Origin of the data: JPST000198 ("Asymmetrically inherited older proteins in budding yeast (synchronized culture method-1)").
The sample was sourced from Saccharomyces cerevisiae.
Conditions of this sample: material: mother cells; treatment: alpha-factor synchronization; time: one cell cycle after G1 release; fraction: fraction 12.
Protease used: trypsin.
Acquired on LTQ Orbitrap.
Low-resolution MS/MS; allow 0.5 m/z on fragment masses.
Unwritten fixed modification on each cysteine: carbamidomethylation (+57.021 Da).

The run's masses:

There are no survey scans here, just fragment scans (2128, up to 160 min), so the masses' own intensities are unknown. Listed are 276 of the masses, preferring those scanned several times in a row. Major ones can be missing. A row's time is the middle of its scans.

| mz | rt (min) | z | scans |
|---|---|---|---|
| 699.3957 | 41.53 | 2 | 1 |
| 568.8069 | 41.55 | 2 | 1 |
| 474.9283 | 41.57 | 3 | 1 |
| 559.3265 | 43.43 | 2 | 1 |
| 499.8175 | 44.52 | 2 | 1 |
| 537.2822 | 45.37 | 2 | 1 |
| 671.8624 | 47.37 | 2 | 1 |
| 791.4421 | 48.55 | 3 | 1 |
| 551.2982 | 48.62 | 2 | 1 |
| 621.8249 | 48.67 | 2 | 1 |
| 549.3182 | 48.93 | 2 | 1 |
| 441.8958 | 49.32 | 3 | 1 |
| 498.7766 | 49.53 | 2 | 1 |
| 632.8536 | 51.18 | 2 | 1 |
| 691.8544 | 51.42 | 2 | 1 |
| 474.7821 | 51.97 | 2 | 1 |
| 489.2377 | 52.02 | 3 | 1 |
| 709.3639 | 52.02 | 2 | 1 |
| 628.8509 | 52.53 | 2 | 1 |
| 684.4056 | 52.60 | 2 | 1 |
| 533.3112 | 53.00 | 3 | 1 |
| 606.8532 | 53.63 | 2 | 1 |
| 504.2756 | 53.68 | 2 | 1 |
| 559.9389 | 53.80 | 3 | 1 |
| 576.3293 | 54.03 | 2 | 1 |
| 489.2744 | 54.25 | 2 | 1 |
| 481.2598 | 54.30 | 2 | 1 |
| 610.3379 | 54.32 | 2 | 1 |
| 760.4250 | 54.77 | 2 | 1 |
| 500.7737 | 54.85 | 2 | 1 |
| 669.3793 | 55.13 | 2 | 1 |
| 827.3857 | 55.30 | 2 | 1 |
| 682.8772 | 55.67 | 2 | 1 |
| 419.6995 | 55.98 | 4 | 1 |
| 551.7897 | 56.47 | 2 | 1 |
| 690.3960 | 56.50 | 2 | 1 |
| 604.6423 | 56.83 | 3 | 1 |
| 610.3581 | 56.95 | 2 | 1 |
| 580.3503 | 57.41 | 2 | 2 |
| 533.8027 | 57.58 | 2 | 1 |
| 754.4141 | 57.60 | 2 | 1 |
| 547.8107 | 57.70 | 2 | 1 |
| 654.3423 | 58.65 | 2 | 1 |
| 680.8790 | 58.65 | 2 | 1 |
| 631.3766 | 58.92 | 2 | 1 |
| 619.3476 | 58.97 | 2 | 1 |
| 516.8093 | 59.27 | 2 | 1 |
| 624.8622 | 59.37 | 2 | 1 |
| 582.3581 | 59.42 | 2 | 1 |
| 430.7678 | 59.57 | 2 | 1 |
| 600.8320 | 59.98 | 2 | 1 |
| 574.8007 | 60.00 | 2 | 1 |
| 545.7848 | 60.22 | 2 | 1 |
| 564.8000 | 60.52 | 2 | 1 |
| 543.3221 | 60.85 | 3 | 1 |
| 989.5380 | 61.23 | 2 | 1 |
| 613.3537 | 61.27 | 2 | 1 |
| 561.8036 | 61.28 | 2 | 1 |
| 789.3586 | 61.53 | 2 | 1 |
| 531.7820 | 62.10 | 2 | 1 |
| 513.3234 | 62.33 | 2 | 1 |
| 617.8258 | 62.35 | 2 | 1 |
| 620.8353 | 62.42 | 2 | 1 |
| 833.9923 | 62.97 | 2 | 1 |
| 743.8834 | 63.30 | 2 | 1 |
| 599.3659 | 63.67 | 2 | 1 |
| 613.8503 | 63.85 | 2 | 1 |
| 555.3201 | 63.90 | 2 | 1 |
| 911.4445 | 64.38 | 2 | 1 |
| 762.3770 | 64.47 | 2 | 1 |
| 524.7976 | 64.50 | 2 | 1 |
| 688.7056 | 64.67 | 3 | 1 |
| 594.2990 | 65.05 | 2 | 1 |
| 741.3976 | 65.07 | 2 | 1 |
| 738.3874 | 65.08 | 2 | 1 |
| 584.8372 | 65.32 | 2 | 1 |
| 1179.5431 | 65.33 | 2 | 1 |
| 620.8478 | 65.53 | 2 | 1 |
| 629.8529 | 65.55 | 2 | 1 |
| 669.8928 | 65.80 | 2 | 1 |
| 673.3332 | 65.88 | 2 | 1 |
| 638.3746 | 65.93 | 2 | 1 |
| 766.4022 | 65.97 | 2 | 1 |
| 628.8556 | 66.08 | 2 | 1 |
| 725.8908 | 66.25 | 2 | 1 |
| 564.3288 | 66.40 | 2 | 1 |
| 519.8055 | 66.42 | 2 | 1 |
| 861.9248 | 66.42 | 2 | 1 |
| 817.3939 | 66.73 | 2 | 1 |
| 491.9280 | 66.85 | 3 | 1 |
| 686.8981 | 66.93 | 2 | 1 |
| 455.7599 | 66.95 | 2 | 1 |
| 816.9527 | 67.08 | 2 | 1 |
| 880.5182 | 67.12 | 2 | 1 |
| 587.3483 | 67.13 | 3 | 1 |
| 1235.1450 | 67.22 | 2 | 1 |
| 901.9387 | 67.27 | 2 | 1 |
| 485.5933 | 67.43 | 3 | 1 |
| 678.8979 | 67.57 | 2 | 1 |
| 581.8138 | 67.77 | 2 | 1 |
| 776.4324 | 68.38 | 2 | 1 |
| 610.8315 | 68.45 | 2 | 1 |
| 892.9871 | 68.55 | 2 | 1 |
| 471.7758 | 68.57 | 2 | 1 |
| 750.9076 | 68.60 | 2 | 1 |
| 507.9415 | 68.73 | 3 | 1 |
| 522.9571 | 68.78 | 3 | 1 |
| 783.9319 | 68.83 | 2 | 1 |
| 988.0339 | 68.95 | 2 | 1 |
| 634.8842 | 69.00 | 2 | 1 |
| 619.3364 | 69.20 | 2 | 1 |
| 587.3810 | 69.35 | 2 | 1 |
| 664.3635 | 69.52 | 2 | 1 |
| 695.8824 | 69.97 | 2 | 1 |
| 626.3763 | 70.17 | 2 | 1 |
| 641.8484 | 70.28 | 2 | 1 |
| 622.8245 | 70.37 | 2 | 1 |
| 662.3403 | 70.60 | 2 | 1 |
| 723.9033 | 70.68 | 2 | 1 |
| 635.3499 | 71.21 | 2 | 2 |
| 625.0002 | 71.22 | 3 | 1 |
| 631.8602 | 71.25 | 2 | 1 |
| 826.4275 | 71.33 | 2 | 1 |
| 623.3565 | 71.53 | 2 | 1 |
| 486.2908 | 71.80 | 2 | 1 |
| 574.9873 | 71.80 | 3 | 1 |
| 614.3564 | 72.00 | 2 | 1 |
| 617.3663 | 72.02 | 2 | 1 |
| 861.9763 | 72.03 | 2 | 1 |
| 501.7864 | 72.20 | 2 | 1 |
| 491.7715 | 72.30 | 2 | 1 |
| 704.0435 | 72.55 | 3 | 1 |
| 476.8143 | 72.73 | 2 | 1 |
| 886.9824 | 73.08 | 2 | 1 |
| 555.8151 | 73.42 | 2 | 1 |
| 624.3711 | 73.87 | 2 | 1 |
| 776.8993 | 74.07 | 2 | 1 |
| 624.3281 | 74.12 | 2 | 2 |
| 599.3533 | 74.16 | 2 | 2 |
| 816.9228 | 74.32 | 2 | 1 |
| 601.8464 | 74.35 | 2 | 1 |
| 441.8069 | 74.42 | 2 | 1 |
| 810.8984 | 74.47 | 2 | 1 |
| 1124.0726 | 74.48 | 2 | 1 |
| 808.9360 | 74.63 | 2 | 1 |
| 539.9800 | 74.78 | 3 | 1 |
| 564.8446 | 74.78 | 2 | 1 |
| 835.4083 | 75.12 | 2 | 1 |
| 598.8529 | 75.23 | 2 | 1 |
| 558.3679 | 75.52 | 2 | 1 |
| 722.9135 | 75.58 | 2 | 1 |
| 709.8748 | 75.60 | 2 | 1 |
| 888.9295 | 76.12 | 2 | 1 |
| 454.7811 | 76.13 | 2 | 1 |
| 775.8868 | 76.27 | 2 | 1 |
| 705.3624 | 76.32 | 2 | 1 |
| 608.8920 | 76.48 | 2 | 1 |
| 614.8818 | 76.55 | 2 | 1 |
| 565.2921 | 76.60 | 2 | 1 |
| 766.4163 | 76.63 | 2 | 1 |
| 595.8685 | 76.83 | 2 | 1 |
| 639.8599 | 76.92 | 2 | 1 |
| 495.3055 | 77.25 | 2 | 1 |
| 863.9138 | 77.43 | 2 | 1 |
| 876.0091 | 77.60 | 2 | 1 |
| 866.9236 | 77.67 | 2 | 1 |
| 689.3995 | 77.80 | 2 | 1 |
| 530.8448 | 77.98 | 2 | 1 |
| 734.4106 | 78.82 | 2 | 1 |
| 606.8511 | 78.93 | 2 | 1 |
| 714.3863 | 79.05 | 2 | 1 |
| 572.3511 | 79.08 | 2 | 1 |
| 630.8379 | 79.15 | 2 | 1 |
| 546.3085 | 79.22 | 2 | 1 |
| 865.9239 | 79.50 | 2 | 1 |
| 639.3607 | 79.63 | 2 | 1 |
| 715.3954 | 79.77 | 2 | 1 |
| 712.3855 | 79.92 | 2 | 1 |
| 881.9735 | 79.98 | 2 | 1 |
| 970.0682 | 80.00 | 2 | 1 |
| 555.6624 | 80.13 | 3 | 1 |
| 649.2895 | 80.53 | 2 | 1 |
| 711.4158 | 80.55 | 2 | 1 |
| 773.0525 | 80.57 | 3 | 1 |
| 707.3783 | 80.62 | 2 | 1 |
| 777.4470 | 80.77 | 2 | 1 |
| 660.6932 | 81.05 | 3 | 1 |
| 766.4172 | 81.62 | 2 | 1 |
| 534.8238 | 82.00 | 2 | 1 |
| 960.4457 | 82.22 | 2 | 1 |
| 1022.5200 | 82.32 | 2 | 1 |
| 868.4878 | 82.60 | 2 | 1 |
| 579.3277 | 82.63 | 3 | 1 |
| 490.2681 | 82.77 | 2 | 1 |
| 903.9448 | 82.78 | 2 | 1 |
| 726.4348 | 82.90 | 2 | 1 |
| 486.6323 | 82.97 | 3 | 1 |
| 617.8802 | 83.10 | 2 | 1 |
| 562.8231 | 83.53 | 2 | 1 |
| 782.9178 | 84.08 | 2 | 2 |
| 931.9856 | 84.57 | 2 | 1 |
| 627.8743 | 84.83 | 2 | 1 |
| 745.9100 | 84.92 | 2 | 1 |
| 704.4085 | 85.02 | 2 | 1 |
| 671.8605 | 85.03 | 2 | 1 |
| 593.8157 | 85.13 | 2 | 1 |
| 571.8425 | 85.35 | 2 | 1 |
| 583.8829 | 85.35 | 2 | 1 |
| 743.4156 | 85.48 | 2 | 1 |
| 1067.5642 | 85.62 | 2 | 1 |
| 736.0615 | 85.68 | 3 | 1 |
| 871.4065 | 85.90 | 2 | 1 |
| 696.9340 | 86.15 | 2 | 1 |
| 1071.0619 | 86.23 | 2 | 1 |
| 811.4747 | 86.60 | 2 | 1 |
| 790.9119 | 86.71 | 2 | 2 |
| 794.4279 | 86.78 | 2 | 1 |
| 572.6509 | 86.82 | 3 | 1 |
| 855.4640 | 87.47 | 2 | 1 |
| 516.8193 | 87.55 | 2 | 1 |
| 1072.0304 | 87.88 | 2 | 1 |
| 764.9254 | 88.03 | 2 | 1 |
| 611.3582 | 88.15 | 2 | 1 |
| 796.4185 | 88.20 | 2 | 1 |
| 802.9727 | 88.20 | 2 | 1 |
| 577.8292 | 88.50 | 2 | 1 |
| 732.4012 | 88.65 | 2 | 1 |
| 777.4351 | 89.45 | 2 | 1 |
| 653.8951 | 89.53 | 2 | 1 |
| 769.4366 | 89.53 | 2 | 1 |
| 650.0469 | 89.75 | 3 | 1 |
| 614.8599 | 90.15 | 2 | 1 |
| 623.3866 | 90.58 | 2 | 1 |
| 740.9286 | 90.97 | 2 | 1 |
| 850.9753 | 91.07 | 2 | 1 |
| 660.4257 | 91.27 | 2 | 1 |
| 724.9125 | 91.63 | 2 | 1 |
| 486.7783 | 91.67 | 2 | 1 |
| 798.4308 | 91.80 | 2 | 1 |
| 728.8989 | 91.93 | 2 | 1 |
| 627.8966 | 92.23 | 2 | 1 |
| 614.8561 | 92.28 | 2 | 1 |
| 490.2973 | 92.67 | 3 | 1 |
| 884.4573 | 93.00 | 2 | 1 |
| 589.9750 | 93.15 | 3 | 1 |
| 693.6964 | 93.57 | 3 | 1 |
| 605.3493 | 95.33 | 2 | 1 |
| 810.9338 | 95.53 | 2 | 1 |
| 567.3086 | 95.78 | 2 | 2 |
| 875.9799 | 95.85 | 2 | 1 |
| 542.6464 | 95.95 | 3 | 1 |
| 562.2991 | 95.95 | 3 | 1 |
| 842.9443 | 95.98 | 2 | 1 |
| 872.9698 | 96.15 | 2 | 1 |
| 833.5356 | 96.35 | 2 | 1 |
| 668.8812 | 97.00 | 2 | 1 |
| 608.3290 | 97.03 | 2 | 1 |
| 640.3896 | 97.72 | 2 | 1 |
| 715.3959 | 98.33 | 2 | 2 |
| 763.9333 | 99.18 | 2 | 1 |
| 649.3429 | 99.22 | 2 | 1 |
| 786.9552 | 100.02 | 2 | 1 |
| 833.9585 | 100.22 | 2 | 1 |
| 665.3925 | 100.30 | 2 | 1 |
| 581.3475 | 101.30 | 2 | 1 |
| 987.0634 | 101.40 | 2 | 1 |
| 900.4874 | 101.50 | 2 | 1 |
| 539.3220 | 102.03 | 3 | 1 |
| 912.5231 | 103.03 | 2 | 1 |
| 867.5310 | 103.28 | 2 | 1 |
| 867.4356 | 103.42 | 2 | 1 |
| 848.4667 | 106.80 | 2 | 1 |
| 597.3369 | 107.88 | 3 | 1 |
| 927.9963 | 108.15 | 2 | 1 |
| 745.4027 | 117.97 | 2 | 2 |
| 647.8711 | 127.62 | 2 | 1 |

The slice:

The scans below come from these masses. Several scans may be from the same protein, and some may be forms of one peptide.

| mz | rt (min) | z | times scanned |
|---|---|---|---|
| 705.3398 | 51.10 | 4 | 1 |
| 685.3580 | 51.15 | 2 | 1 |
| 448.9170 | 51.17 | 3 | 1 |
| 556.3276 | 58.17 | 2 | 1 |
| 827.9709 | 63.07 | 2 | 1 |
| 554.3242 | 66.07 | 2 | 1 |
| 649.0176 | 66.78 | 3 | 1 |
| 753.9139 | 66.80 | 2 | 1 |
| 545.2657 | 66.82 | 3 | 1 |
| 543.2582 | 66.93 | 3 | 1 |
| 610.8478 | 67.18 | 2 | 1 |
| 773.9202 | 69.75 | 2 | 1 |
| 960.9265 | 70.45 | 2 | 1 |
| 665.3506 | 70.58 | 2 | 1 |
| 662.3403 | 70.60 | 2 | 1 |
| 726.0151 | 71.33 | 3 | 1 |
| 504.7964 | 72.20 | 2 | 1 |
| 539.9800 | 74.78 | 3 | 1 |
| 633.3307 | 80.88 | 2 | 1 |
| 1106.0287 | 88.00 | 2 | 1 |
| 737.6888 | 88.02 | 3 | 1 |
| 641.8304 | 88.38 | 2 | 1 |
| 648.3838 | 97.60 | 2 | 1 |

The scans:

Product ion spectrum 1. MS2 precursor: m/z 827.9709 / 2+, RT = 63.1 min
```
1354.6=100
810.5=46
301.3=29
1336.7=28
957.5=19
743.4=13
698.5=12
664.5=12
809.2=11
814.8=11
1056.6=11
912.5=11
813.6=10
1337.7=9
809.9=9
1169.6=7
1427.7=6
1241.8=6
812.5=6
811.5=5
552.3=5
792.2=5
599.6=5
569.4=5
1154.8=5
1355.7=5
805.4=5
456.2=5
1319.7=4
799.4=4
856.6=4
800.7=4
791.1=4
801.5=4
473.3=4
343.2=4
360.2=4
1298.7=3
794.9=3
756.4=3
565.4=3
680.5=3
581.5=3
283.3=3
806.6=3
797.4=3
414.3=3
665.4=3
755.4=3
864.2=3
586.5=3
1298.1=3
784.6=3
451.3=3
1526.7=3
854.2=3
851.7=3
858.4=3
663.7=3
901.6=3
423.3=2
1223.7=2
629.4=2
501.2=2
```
Assignments: 301.3: y3 +PGK; 414.3: y4 +I; 501.2: y5 +S; 629.4: y6 +Q; 743.4: y7 +N; 856.6: y8 +L; 957.5: y9 +T; 1056.6: y10 +V; 1169.6: y11 +L; 1298.7: y12 +E; 1427.7: y13 +E; 1526.7: y14 +V; 698.5: b6; 799.4: b7 +T; 912.5: b8 +L; 1154.8: b10 +NQ; 1241.8: b11 +S; 1354.6: b12 +I; 283.3: y3-H2O; 581.5: b5-H2O; 680.5: b6-H2O; 1223.7: b11-H2O; 1336.7: b12-H2O; 1355.7: b12 13C
Sequences that fit: {"KVEELVTLNQSIPGK": "99%"}
Source protein: Myo-inositol transporter 1 (ITR1, P30605)

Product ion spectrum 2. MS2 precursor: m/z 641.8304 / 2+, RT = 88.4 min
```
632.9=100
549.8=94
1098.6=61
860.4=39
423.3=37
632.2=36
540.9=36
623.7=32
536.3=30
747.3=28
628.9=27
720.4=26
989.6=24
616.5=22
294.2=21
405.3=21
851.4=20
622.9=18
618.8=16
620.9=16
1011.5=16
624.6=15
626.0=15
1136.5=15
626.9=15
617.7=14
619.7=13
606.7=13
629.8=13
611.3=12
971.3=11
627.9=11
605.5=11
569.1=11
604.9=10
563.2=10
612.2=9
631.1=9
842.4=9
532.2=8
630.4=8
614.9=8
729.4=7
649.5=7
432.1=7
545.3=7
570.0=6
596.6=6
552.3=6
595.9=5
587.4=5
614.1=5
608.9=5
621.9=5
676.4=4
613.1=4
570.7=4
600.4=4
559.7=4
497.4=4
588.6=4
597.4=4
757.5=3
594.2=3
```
Assignments: 294.2: y2 +FK; 423.3: y3 +E; 536.3: y4 +L; 649.5: y5 +L; 720.4: y6 +A; 851.4: y7 +M; 1011.5: y8 +C; 1098.6: y9 +S; 549.8: y9++; 432.1: b4; 563.2: b5 +M; 747.3: b7 +AL; 860.4: b8 +L; 989.6: b9 +E; 1136.5: b10 +F; 540.9: y9-H2O++; 545.3: b5-H2O; 729.4: b7-H2O; 842.4: b8-H2O; 632.9: precursor-H2O++
Sequences that fit: {"ALSCMALLEFK": "99%"}
Source protein: Serine/threonine-protein phosphatase T (PPT1, P53043)

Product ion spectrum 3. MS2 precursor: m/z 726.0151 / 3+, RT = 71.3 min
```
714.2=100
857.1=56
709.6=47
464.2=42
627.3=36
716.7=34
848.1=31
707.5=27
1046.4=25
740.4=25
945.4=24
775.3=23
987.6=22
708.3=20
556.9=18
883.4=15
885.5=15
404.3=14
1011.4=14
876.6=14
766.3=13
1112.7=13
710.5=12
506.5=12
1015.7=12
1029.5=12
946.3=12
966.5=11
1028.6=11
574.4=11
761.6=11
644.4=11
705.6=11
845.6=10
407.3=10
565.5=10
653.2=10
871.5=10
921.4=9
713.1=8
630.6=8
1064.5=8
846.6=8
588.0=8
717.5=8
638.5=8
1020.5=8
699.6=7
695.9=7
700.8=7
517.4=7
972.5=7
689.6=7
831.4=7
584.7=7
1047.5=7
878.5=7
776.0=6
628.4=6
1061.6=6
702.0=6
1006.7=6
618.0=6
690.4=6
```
Assignments: 407.3: y3 +PYK; 464.2: y4 +G; 627.3: y5 +Y; 740.4: y6 +I; 871.5: y7 +M; 972.5: y8 +T; 1029.5: y9 +G; 883.4: b7; 1046.4: b8 +Y; 574.4: b9++ +T; 653.2: b11++ +GT; 775.3: b13++ +MI; 857.1: b14++ +Y; 885.5: b15++ +G; 1015.7: b17++ +PY; 638.5: y11-H2O++; 987.6: y16-H2O++; 644.4: b11-H2O++; 766.3: b13-H2O++; 848.1: b14-H2O++; 876.6: b15-H2O++; 628.4: y5 13C; 1047.5: b8 13C
Sequences that fit: {"IAYKEDYYTGTMIYGPYK": "99%"}
Source protein: Leucine--tRNA ligase, cytoplasmic (CDC60, P26637)

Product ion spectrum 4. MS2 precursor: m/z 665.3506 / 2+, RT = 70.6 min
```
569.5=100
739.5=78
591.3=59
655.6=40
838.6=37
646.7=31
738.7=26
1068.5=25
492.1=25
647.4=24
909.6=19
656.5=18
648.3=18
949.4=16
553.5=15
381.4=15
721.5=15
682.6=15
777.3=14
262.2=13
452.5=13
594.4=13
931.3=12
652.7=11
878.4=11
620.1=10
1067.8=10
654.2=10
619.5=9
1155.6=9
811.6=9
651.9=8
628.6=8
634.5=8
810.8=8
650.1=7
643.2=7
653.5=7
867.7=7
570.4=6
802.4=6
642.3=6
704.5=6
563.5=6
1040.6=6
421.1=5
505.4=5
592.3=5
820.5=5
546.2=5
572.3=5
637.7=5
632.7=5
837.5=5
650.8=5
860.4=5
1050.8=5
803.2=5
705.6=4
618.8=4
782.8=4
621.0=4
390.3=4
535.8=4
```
Assignments: 381.4: y3 +LSR(+6); 452.5: y4 +A; 553.5: y5 +T; 682.6: y6 +E; 739.5: y7 +G; 838.6: y8 +V; 909.6: y9 +A; 1040.6: y10 +M; 594.4: y11++ +F; 421.1: b4; 492.1: b5 +A; 591.3: b6 +V; 777.3: b8 +GE; 878.4: b9 +T; 949.4: b10 +A; 820.5: y8-H2O; 860.4: b9-H2O; 262.2: a3; 592.3: b6 13C
Sequences that fit: {"AAFMAVGETALSR(+6)": "99%"}
Source protein: Sideroflexin FSF1 (FSF1, Q12029)

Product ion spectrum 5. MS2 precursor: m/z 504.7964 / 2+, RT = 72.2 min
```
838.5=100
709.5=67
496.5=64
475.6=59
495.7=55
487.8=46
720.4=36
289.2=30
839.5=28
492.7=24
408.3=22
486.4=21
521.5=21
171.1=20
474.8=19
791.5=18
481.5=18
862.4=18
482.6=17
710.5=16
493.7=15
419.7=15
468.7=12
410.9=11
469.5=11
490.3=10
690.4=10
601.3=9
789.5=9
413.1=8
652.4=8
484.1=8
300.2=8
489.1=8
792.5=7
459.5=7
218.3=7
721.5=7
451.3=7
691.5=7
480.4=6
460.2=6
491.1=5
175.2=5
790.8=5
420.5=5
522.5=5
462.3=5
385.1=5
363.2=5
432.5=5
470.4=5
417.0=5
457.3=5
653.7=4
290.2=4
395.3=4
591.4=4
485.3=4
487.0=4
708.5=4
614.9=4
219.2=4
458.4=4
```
Assignments: 408.3: y4; 521.5: y5 +I; 652.4: y6 +M; 709.5: y7 +G; 838.5: y8 +E; 419.7: y8++; 171.1: b2 +GI; 300.2: b3 +E; 601.3: b6 +GMI; 410.9: y8-H2O++; 460.2: a5; 495.7: precursor-H2O++; 522.5: y5 13C; 710.5: y7 13C; 839.5: y8 13C
Sequences that fit: {"GIEGMILAAK(+6)": "99%"}
Source protein: CTP synthase 2 (URA8, P38627)

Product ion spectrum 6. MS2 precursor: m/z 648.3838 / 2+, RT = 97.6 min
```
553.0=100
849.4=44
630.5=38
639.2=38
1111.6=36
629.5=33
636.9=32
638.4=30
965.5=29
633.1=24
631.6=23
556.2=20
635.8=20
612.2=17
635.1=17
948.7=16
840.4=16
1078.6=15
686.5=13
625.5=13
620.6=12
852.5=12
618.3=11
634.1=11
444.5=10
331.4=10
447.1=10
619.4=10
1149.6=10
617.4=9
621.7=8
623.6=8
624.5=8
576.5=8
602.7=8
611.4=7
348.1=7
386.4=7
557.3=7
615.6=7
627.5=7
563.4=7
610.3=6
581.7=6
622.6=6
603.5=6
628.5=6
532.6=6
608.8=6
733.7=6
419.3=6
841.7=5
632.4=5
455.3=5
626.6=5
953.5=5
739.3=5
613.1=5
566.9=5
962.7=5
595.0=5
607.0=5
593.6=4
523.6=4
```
Assignments: 331.4: y3 +LAK; 444.5: y4 +I; 686.5: y6 +EI; 849.4: y7 +Y; 948.7: y8 +V; 1111.6: y9 +Y; 556.2: y9++; 348.1: b3 +ALY; 447.1: b4 +V; 610.3: b5 +Y; 739.3: b6 +E; 852.5: b7 +I; 965.5: b8 +I; 1078.6: b9 +L; 1149.6: b10 +A; 419.3: a4; 639.2: precursor-H2O++
Sequences that fit: {"ALYVYEIILAK": "99%"}
Source protein: E3 ubiquitin-protein ligase TOM1 (TOM1, Q03280)

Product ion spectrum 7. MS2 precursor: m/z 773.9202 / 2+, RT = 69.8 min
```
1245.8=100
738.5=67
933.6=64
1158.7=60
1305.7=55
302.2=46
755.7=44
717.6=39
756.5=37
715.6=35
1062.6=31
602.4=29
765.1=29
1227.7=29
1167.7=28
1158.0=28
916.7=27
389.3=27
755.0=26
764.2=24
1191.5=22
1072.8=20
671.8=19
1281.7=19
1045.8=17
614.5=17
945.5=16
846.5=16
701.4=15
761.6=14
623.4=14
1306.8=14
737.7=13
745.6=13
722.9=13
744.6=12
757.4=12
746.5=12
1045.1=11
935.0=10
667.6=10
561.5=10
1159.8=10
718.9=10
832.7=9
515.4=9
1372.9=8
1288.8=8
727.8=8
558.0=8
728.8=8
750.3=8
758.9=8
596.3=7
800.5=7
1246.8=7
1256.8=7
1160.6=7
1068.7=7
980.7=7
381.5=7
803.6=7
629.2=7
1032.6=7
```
Assignments: 515.4: y4; 602.4: y5 +S; 715.6: y6 +L; 846.5: y7 +M; 933.6: y8 +S; 1062.6: y9 +E; 1305.7: y11 +NE; 717.6: y12++ +K; 614.5: b5; 701.4: b6 +S; 945.5: b8 +ML; 1032.6: b9 +S; 1372.9: b12 +QVL; 765.1: precursor-H2O++; 1306.8: y11 13C
Sequences that fit: {"IKNEESMLSQVLR": "99%"}
Source protein: ISWI chromatin-remodeling complex ATPase ISW1 (ISW1, P38144)

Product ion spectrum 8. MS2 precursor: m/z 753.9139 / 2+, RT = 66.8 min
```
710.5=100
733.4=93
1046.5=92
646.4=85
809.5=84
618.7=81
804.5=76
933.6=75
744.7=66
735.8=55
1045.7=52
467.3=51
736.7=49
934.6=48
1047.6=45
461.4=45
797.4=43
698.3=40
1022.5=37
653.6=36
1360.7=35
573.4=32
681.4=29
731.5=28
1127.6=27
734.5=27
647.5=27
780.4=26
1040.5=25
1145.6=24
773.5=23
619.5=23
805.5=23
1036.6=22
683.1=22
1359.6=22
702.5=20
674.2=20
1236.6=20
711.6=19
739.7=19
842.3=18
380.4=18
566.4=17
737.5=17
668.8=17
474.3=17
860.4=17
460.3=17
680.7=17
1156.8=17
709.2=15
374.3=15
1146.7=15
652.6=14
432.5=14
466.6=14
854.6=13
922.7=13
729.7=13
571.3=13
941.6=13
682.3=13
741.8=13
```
Assignments: 467.3: y4; 566.4: y5 +V; 653.6: y6 +S; 710.5: y7 +G; 809.5: y8 +V; 922.7: y9 +I; 1036.6: y10 +N; 1236.6: y12 +AE; 618.7: y12++; 683.1: y13++ +Q; 698.3: b7; 797.4: b8 +V; 854.6: b9 +G; 941.6: b10 +S; 1040.5: b11 +V; 1127.6: b12 +S; 780.4: b8-NH3; 744.7: precursor-H2O++; 711.6: y7 13C
Sequences that fit: {"AAQAENIVGSVSNLK(+6)": "99%"}
Source protein: SEH-associated protein 4 (SEA4, P38164)

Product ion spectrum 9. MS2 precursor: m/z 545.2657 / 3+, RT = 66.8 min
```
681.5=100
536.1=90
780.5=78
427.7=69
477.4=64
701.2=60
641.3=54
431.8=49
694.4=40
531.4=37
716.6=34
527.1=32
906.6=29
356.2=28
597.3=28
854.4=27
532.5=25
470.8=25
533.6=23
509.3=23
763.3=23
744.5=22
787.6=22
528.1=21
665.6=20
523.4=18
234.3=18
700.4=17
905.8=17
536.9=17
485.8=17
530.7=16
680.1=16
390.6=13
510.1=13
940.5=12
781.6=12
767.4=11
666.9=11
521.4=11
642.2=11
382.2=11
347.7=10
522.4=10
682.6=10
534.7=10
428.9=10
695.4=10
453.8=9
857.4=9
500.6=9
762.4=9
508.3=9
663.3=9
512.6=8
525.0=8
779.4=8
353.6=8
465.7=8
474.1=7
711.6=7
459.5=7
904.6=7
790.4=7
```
Assignments: 681.5: y6; 780.5: y7 +V; 940.5: y8 +C; 470.8: y8++; 531.4: b4; 694.4: b5 +Y; 347.7: b5++; 854.4: b6 +C; 427.7: b6++; 477.4: b7++ +V; 641.3: b10++ +DNV; 382.2: b3-H2O; 682.6: y6 13C; 695.4: b5 13C; 781.6: y7 13C
Sequences that fit: {"HVYMYCVDNVLSK(+6)": "99%"}
Source protein: UDP-N-acetylglucosamine pyrophosphorylase (QRI1, P43123)

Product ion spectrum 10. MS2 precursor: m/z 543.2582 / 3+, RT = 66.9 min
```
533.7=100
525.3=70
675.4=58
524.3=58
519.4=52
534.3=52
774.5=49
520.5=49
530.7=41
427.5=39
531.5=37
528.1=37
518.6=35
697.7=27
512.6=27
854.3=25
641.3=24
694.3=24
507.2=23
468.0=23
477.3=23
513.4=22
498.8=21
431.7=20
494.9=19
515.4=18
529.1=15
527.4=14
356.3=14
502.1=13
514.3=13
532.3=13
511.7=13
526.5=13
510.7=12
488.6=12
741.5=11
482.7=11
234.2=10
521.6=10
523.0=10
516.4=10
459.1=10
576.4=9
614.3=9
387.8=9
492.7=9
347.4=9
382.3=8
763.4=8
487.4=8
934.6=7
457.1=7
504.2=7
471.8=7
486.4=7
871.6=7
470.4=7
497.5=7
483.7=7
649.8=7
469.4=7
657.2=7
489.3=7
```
Against scan 9, the neutral mass is about 6.02 Da lighter. Recurring here: scan 9's b5, b6, b7++ and b10++. Shifted by that mass, divided by the ion's charge: that scan's y6 to 675.4, y7 to 774.5, y8 to 934.6, y8++ to 468.0.
Assignments: 234.2: y2 +SK; 347.4: y3 +L; 675.4: y6 +DNV; 774.5: y7 +V; 387.8: y7++; 934.6: y8 +C; 468.0: y8++; 694.3: b5; 854.3: b6 +C; 477.3: b7++ +V; 641.3: b10++ +DNV; 741.5: b12++ +LS; 382.3: b3-H2O
Sequences that fit: {"HVYMYCVDNVLSK": "99%"}
Source protein: UDP-N-acetylglucosamine pyrophosphorylase (QRI1, P43123)

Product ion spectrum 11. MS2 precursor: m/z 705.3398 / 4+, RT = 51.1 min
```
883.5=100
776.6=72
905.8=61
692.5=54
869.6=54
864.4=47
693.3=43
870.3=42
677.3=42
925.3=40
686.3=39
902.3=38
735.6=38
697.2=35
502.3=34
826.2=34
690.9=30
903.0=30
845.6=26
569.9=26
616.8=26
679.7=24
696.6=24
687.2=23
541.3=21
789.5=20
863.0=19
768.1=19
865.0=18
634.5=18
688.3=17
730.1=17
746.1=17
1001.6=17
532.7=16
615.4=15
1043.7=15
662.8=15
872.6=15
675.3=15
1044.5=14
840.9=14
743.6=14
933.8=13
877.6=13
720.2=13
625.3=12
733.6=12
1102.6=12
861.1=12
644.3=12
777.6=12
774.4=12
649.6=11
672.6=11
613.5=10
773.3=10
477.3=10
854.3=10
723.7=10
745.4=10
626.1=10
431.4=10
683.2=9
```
Assignments: 431.4: y3 +QQR; 502.3: y4 +A; 615.4: y5 +I; 743.6: y6 +Q; 872.6: y7 +E; 1001.6: y8 +E; 569.9: y9++ +H; 690.9: y11++ +IE; 869.6: y15++; 933.8: y16++ +Q; 677.3: y17+++ +Y; 1043.7: y18++ +G; 864.4: y23+++; 883.5: y24+++ +G; 902.3: y25+++ +G; 477.3: b10++; 541.3: b11++ +Q; 662.8: b14++ +SVG; 720.2: b15++ +N; 840.9: b17++ +IE; 1102.6: b21++; 735.6: b21+++; 634.5: b13++ or y10++; 773.3: b9-NH3 or b22+++; 776.6: y13++ or b16++; 826.2: y14++ or y21+++
Sequences that fit: {"NGGGGRPHGYQSVGNIEHEEQIAQQR": "99%"}
Source protein: V-type proton ATPase subunit a, Golgi isoform (STV1, P37296)

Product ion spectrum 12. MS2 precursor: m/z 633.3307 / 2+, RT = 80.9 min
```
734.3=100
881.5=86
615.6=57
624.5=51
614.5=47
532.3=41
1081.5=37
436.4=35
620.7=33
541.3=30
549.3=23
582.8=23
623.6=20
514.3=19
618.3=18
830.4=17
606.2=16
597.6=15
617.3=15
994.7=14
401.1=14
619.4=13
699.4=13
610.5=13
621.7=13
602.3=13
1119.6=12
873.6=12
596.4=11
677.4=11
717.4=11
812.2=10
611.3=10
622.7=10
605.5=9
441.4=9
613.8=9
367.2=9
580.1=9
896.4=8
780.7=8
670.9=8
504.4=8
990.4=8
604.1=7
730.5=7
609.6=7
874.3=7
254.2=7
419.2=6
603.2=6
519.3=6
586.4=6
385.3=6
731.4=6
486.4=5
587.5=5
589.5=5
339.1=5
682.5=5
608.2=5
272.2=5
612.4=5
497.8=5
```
Assignments: 436.4: y3 +CEK; 549.3: y4 +L; 677.4: y5 +Q; 339.1: y5++; 734.3: y6 +G; 881.5: y7 +F; 441.4: y7++; 994.7: y8 +L; 497.8: y8++; 1081.5: y9 +S; 541.3: y9++; 272.2: b3 +ALS; 385.3: b4 +L; 532.3: b5 +F; 589.5: b6 +G; 717.4: b7 +Q; 830.4: b8 +L; 990.4: b9 +C; 1119.6: b10 +E; 419.2: y3-NH3; 254.2: b3-H2O; 367.2: b4-H2O; 514.3: b5-H2O; 699.4: b7-H2O; 504.4: a5; 624.5: precursor-H2O++
Sequences that fit: {"ALSLFGQLCEK": "99%"}
Source protein: RNA-binding protein RMD9, mitochondrial (RMD9, P53140)

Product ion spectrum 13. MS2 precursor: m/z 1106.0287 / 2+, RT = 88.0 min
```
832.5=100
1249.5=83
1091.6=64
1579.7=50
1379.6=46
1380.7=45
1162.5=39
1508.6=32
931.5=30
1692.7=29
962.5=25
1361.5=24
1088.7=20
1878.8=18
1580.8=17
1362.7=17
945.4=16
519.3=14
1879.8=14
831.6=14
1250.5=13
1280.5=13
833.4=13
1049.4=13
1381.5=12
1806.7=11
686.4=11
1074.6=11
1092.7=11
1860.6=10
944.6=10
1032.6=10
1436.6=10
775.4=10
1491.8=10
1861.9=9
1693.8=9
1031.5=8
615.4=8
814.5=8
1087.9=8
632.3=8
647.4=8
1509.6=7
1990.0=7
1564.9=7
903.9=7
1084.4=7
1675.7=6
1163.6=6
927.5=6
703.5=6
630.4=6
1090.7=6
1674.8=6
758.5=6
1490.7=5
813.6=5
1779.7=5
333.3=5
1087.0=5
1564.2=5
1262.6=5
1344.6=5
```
Assignments: 333.3: y3 +EGK; 647.4: y6 +QSV; 775.4: y7 +Q; 832.5: y8 +G; 931.5: y9 +V; 1091.6: y10 +C; 1162.5: y11 +A; 1249.5: y12 +S; 1508.6: y14 +QM; 1579.7: y15 +A; 1806.7: y17 +NI; 903.9: y17++; 632.3: b6; 703.5: b7 +A; 831.6: b8 +Q; 962.5: b9 +M; 1049.4: b10 +S; 1280.5: b12 +AC; 1379.6: b13 +V; 1436.6: b14 +G; 1564.9: b15 +Q; 1779.7: b17 +QS; 1878.8: b18 +V; 630.4: y6-NH3; 758.5: y7-NH3; 1074.6: y10-NH3; 1490.7: y14-H2O; 1491.8: y14-NH3; 615.4: b6-NH3; 686.4: b7-NH3; 813.6: b8-H2O; 944.6: b9-H2O; 945.4: b9-NH3; 1031.5: b10-H2O; 1032.6: b10-NH3; 1262.6: b12-H2O; 1361.5: b13-H2O; 1861.9: b18-NH3; 1990.0: b19-H2O; 519.3: y5 or b5; 1692.7: y16 or b16; 833.4: y8 13C; 1092.7: y10 13C; 1163.6: y11 13C; 1250.5: y12 13C; 1362.7: b13-H2O 13C; 1509.6: y14 13C; 1580.8: y15 13C; 1879.8: b18 13C
Sequences that fit: {"GSFINIAQMSACVGQQSVEGK": "99%"}
Source protein: DNA-directed RNA polymerase II subunit RPB1 (RPO21, P04050)

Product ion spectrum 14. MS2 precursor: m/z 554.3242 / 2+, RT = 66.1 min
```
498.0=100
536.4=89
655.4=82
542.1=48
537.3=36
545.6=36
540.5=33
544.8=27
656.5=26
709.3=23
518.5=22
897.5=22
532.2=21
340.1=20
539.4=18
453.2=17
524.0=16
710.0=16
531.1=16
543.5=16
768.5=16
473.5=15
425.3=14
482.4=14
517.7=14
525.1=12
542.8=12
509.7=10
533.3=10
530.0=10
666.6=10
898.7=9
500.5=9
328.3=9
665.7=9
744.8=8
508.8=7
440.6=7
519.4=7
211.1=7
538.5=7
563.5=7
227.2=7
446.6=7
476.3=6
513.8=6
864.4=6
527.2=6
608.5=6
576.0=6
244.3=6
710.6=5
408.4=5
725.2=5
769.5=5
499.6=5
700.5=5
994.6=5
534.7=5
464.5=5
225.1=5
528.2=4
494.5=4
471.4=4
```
Assignments: 244.3: y2 +PK; 471.4: y4 +NI; 655.4: y6 +PS; 328.3: y6++; 768.5: y7 +I; 897.5: y8 +E; 994.6: y9 +P; 498.0: y9++; 211.1: b2 +LP; 340.1: b3 +E; 453.2: b4 +I; 864.4: b8; 425.3: a4; 545.6: precursor-H2O++; 656.5: y6 13C; 769.5: y7 13C; 898.7: y8 13C
Sequences that fit: {"LPEIPSNIPK": "99%"}
Source protein: Uncharacterized protein YOL098C (YOL098C, Q12496)

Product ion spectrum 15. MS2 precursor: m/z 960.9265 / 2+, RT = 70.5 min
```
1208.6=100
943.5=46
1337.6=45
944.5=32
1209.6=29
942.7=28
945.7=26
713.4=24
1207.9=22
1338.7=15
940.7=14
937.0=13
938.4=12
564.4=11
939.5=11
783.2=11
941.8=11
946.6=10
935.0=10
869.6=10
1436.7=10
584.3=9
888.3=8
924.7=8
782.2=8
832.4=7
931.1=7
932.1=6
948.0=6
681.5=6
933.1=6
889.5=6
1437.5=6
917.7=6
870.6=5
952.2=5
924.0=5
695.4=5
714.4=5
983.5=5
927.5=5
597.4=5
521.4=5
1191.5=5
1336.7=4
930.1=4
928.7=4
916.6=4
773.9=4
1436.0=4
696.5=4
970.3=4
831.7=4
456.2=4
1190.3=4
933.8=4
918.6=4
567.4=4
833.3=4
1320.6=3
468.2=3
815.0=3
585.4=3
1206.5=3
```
Assignments: 521.4: y3 +WCR; 681.5: y4 +C; 782.2: y5 +T; 869.6: y6 +S; 983.5: y7 +N; 1208.6: y9 +PQ; 1337.6: y10 +E; 1436.7: y11 +V; 783.2: y12++ +Q; 832.4: y13++ +V; 584.3: b5; 713.4: b6 +E; 938.4: b8 +PQ; 1191.5: y9-NH3; 1320.6: y10-NH3; 468.2: b4-NH3; 567.4: b5-NH3; 695.4: b6-H2O; 585.4: b5 13C; 714.4: b6 13C; 870.6: y6 13C; 1209.6: y9 13C; 1338.7: y10 13C; 1437.5: y11 13C
Sequences that fit: {"AWVQVEPQNSTCWCR": "99%"}
Source protein: Probable zinc transporter MSC2 (MSC2, Q03455)

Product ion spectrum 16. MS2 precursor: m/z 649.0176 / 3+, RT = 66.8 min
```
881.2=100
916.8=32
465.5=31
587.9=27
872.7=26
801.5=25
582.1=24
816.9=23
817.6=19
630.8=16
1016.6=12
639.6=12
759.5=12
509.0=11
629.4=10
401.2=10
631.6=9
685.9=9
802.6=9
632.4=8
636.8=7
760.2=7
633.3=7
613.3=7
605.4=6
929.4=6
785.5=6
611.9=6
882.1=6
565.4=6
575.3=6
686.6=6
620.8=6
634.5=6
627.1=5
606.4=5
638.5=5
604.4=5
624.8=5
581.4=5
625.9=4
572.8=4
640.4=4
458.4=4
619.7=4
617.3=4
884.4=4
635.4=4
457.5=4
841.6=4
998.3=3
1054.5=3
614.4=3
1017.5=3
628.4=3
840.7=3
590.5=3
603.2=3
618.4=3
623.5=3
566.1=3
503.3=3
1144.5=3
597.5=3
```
Assignments: 801.5: y7; 401.2: y7++; 565.4: y10++ +LSK; 629.4: y11++ +Q; 685.9: y12++ +L; 759.5: y13++ +F; 816.9: y14++ +D; 881.2: y15++ +Q; 587.9: y15+++; 916.8: y16++ +A; 575.3: b5; 465.5: y8++ or b8++; 509.0: y9++ or b9++; 1016.6: y9 or b9; 802.6: y7 13C
Sequences that fit: {"IAQDFLQLSKPNVSQEK": "99%"}
Source protein: Vacuolar morphogenesis protein 7 (VAM7, P32912)

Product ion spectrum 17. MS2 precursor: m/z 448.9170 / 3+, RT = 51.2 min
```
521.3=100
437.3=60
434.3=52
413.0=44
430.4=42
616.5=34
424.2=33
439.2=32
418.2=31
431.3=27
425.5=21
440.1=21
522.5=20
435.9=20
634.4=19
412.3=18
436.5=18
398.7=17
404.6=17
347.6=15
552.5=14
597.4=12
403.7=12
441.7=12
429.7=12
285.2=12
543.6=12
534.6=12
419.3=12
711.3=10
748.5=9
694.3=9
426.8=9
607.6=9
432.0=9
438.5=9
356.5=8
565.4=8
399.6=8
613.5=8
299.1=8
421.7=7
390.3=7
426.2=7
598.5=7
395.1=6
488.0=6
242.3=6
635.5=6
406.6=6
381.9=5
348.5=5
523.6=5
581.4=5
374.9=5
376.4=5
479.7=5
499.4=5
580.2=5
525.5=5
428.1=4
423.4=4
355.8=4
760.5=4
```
Assignments: 434.3: y4; 521.3: y5 +S; 634.4: y6 +L; 748.5: y7 +N; 374.9: y7++; 439.2: y8++ +E; 488.0: y9++ +P; 552.5: y10++ +E; 616.5: y11++ +K; 597.4: b5; 356.5: b6++ +N; 413.0: b7++ +L; 403.7: b7-H2O++; 543.6: b10++ or y10-H2O++; 522.5: y5 13C; 635.5: y6 13C
Sequences that fit: {"LKEPENLSSSLK": "99%"}
Source protein: Serine/threonine-protein kinase STE20 (STE20, Q03497)

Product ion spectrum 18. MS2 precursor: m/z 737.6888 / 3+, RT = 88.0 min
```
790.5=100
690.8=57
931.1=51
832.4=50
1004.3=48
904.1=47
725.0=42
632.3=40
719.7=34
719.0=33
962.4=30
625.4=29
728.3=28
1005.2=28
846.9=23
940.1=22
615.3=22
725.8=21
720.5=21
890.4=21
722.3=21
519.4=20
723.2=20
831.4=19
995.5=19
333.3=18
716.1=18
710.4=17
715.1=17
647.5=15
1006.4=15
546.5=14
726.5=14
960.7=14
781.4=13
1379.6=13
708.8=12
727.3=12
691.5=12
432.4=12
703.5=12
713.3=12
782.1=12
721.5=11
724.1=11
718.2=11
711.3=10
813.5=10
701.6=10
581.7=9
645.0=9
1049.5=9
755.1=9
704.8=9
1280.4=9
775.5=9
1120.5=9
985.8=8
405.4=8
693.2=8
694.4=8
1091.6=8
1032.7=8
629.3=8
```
The same neutral mass as scan 13, at another charge and at about the same time. Recurring here: scan 13's b12, b13, y3, y6, y7, y8, y10 and y17++.
Assignments: 333.3: y3 +EGK; 432.4: y4 +V; 647.5: y6 +QS; 775.5: y7 +Q; 832.4: y8 +G; 1091.6: y10 +CV; 546.5: y10++; 581.7: y11++ +A; 625.4: y12++ +S; 755.1: y14++ +QM; 790.5: y15++ +A; 904.1: y17++ +NI; 960.7: y18++ +I; 405.4: b4; 632.3: b6 +NI; 703.5: b7 +A; 831.4: b8 +Q; 962.4: b9 +M; 1049.5: b10 +S; 1120.5: b11 +A; 1280.4: b12 +C; 1379.6: b13 +V; 719.0: b14++ +G; 890.4: b17++ +QQS; 940.1: b18++ +V; 1004.3: b19++ +E; 629.3: y6-H2O; 615.3: b6-NH3; 813.5: b8-H2O; 931.1: b18-H2O++; 995.5: b19-H2O++; 519.4: y5 or b5; 690.8: y13++ or b13++; 846.9: y16++ or b16++
Sequences that fit: {"GSFINIAQMSACVGQQSVEGK": "99%"}
Source protein: DNA-directed RNA polymerase II subunit RPB1 (RPO21, P04050)

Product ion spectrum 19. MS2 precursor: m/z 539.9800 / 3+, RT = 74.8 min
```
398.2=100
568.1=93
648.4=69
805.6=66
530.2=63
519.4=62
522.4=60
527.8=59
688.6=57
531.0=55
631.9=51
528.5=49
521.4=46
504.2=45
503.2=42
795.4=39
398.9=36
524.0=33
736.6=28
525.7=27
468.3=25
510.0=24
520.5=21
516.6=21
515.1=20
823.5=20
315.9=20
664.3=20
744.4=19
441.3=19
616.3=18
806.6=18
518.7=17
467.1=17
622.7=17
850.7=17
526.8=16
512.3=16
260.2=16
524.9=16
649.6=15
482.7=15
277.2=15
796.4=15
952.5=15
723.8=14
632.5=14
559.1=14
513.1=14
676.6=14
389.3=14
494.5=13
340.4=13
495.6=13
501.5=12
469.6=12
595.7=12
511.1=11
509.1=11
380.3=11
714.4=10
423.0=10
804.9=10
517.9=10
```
Assignments: 648.4: y5; 795.4: y6 +F; 398.2: y6++; 568.1: y9++ +PLE; 631.9: y10++ +K; 688.6: y11++ +L; 823.5: b7; 519.4: y4 or y8++; 649.6: y5 13C; 796.4: y6 13C
Sequences that fit: {"ELLKPLEFEFKPK": "99%"}
Source protein: Vacuolar ATPase assembly integral membrane protein VPH2 (VPH2, P32341)

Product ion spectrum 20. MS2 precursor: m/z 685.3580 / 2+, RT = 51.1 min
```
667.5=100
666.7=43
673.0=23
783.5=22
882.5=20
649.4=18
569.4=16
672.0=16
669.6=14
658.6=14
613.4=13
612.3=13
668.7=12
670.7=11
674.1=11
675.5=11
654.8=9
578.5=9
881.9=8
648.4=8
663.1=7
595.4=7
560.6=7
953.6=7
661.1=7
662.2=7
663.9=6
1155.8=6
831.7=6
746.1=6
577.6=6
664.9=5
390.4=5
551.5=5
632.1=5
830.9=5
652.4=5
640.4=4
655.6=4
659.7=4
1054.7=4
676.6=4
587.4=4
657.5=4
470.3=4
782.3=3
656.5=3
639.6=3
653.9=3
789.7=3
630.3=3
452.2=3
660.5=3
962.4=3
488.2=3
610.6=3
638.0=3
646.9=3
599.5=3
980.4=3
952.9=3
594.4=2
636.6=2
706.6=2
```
Assignments: 669.6: y5; 783.5: y6 +N; 882.5: y7 +V; 953.6: y8 +A; 1054.7: y9 +T; 1155.8: y10 +T; 578.5: y10++; 587.4: b6; 652.4: y5-NH3; 470.3: b5-H2O; 569.4: b6-H2O or y10-H2O++
Sequences that fit: {"ITTTAVNCLNEK(+6)": "99%"}
Source protein: Phosphatidylinositol 4,5-bisphosphate 5-phosphatase INP54 (INP54, Q08227)

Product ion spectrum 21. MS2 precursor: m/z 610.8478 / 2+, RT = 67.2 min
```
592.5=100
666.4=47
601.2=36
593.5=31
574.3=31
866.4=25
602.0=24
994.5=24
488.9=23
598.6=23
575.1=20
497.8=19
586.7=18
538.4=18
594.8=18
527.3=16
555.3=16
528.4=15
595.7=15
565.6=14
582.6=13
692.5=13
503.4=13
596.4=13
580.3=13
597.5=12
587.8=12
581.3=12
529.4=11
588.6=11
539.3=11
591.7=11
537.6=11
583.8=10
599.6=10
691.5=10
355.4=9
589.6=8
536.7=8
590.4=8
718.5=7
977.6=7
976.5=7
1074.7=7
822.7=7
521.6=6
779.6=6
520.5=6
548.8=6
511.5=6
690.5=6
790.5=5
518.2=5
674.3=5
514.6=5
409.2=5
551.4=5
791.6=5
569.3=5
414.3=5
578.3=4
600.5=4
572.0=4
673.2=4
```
Assignments: 503.4: y4; 666.4: y5 +Y; 779.6: y6 +L; 866.4: y7 +S; 994.5: y8 +Q; 497.8: y8++; 355.4: b3 +IIQ; 555.3: b5 +SL; 718.5: b6 +Y; 1074.7: b9 +ENL; 976.5: y8-H2O; 977.6: y8-NH3; 414.3: a4; 690.5: a6
Sequences that fit: {"IIQSLYENLK": "99%"}
Source protein: Late secretory pathway protein AVL9 (AVL9, Q12500)

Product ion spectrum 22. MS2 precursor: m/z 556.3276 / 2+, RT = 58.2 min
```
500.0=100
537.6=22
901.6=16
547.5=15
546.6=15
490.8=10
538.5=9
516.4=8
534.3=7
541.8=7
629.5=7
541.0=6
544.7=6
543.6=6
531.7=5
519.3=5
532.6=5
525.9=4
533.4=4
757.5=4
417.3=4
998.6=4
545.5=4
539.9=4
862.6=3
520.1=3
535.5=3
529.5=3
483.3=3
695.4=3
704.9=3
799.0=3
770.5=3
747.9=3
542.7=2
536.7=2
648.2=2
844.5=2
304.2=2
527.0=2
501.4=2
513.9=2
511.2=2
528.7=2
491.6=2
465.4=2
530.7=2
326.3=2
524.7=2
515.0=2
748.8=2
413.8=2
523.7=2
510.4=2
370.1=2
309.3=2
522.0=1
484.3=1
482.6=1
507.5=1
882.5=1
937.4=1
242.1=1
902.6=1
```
Assignments: 304.2: y2 +ER; 417.3: y3 +I; 516.4: y4 +V; 629.5: y5 +I; 757.5: y6 +Q; 844.5: y7 +S; 901.6: y8 +G; 998.6: y9 +P; 500.0: y9++; 483.3: b5; 695.4: b7 +IV; 490.8: y9-H2O++; 547.5: precursor-H2O++; 484.3: b5 13C; 902.6: y8 13C
Sequences that fit: {"IPGSQIVIER": "99%"}
Source protein: Syntaxin PEP12 (PEP12, P32854)

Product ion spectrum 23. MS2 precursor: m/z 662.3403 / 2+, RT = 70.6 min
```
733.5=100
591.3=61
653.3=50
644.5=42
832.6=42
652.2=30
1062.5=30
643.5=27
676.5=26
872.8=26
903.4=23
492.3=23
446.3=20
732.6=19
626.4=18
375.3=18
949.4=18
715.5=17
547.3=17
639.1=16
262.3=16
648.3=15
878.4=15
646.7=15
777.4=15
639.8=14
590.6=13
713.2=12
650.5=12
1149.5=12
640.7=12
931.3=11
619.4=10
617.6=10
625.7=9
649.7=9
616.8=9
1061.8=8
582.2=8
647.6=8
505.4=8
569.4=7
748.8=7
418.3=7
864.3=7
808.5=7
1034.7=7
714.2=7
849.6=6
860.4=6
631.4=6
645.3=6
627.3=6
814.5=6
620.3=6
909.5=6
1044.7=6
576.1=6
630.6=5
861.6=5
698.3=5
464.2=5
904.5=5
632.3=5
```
Against scan 4, this peptide measures about 6.02 Da lighter. The peaks in common include that scan's b5, b6, b8, b9 and b10. Shifted by that mass: that scan's y3 to 375.3, y4 to 446.3, y5 to 547.3, y6 to 676.5, y7 to 733.5.
Assignments: 375.3: y3 +LSR; 446.3: y4 +A; 547.3: y5 +T; 676.5: y6 +E; 733.5: y7 +G; 832.6: y8 +V; 903.4: y9 +A; 492.3: b5; 591.3: b6 +V; 648.3: b7 +G; 777.4: b8 +E; 878.4: b9 +T; 949.4: b10 +A; 1062.5: b11 +L; 1149.5: b12 +S; 814.5: y8-H2O; 860.4: b9-H2O; 1044.7: b11-H2O; 464.2: a5; 262.3: y2 or a3; 653.3: precursor-H2O++; 904.5: y9 13C
Sequences that fit: {"AAFMAVGETALSR": "99%"}
Source protein: Sideroflexin FSF1 (FSF1, Q12029)

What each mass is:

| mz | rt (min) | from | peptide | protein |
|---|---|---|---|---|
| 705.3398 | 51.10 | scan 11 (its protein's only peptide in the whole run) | NGGGGRPHGYQSVGNIEHEEQIAQQR | STV1 (rests on one peptide) |
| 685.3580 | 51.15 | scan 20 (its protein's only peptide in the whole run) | ITTTAVNCLNEK(+6) | INP54 (rests on one peptide) |
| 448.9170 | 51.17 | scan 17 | LKEPENLSSSLK | STE20 |
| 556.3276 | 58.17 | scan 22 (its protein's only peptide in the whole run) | IPGSQIVIER | PEP12 (rests on one peptide) |
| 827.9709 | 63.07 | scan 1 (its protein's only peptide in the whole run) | KVEELVTLNQSIPGK | ITR1 (rests on one peptide) |
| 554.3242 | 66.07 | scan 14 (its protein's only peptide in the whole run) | LPEIPSNIPK | YOL098C (rests on one peptide) |
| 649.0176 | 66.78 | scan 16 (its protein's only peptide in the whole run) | IAQDFLQLSKPNVSQEK | VAM7 (rests on one peptide) |
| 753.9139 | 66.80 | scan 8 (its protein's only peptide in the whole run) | AAQAENIVGSVSNLK(+6) | SEA4 (rests on one peptide) |
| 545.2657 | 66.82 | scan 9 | HVYMYCVDNVLSK(+6) | QRI1 |
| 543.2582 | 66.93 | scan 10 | HVYMYCVDNVLSK | QRI1 |
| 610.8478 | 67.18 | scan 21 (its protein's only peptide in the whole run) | IIQSLYENLK | AVL9 (rests on one peptide) |
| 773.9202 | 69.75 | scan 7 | IKNEESMLSQVLR | ISW1 |
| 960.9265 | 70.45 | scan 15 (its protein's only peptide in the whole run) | AWVQVEPQNSTCWCR | MSC2 (rests on one peptide) |
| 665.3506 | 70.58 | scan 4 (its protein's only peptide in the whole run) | AAFMAVGETALSR(+6) | FSF1 (rests on one peptide) |
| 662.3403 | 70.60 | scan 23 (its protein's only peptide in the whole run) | AAFMAVGETALSR | FSF1 (rests on one peptide) |
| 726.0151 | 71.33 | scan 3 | IAYKEDYYTGTMIYGPYK | CDC60 |
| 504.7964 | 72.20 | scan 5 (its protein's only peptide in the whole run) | GIEGMILAAK(+6) | URA8 (rests on one peptide) |
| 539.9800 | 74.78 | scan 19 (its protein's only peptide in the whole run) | ELLKPLEFEFKPK | VPH2 (rests on one peptide) |
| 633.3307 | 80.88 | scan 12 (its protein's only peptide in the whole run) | ALSLFGQLCEK | RMD9 (rests on one peptide) |
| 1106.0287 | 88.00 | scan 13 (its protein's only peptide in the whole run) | GSFINIAQMSACVGQQSVEGK | RPO21 (rests on one peptide) |
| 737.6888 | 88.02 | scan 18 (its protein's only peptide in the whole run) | GSFINIAQMSACVGQQSVEGK | RPO21 (rests on one peptide) |
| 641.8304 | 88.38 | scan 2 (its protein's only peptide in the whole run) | ALSCMALLEFK | PPT1 (rests on one peptide) |
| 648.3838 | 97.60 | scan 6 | ALYVYEIILAK | TOM1 |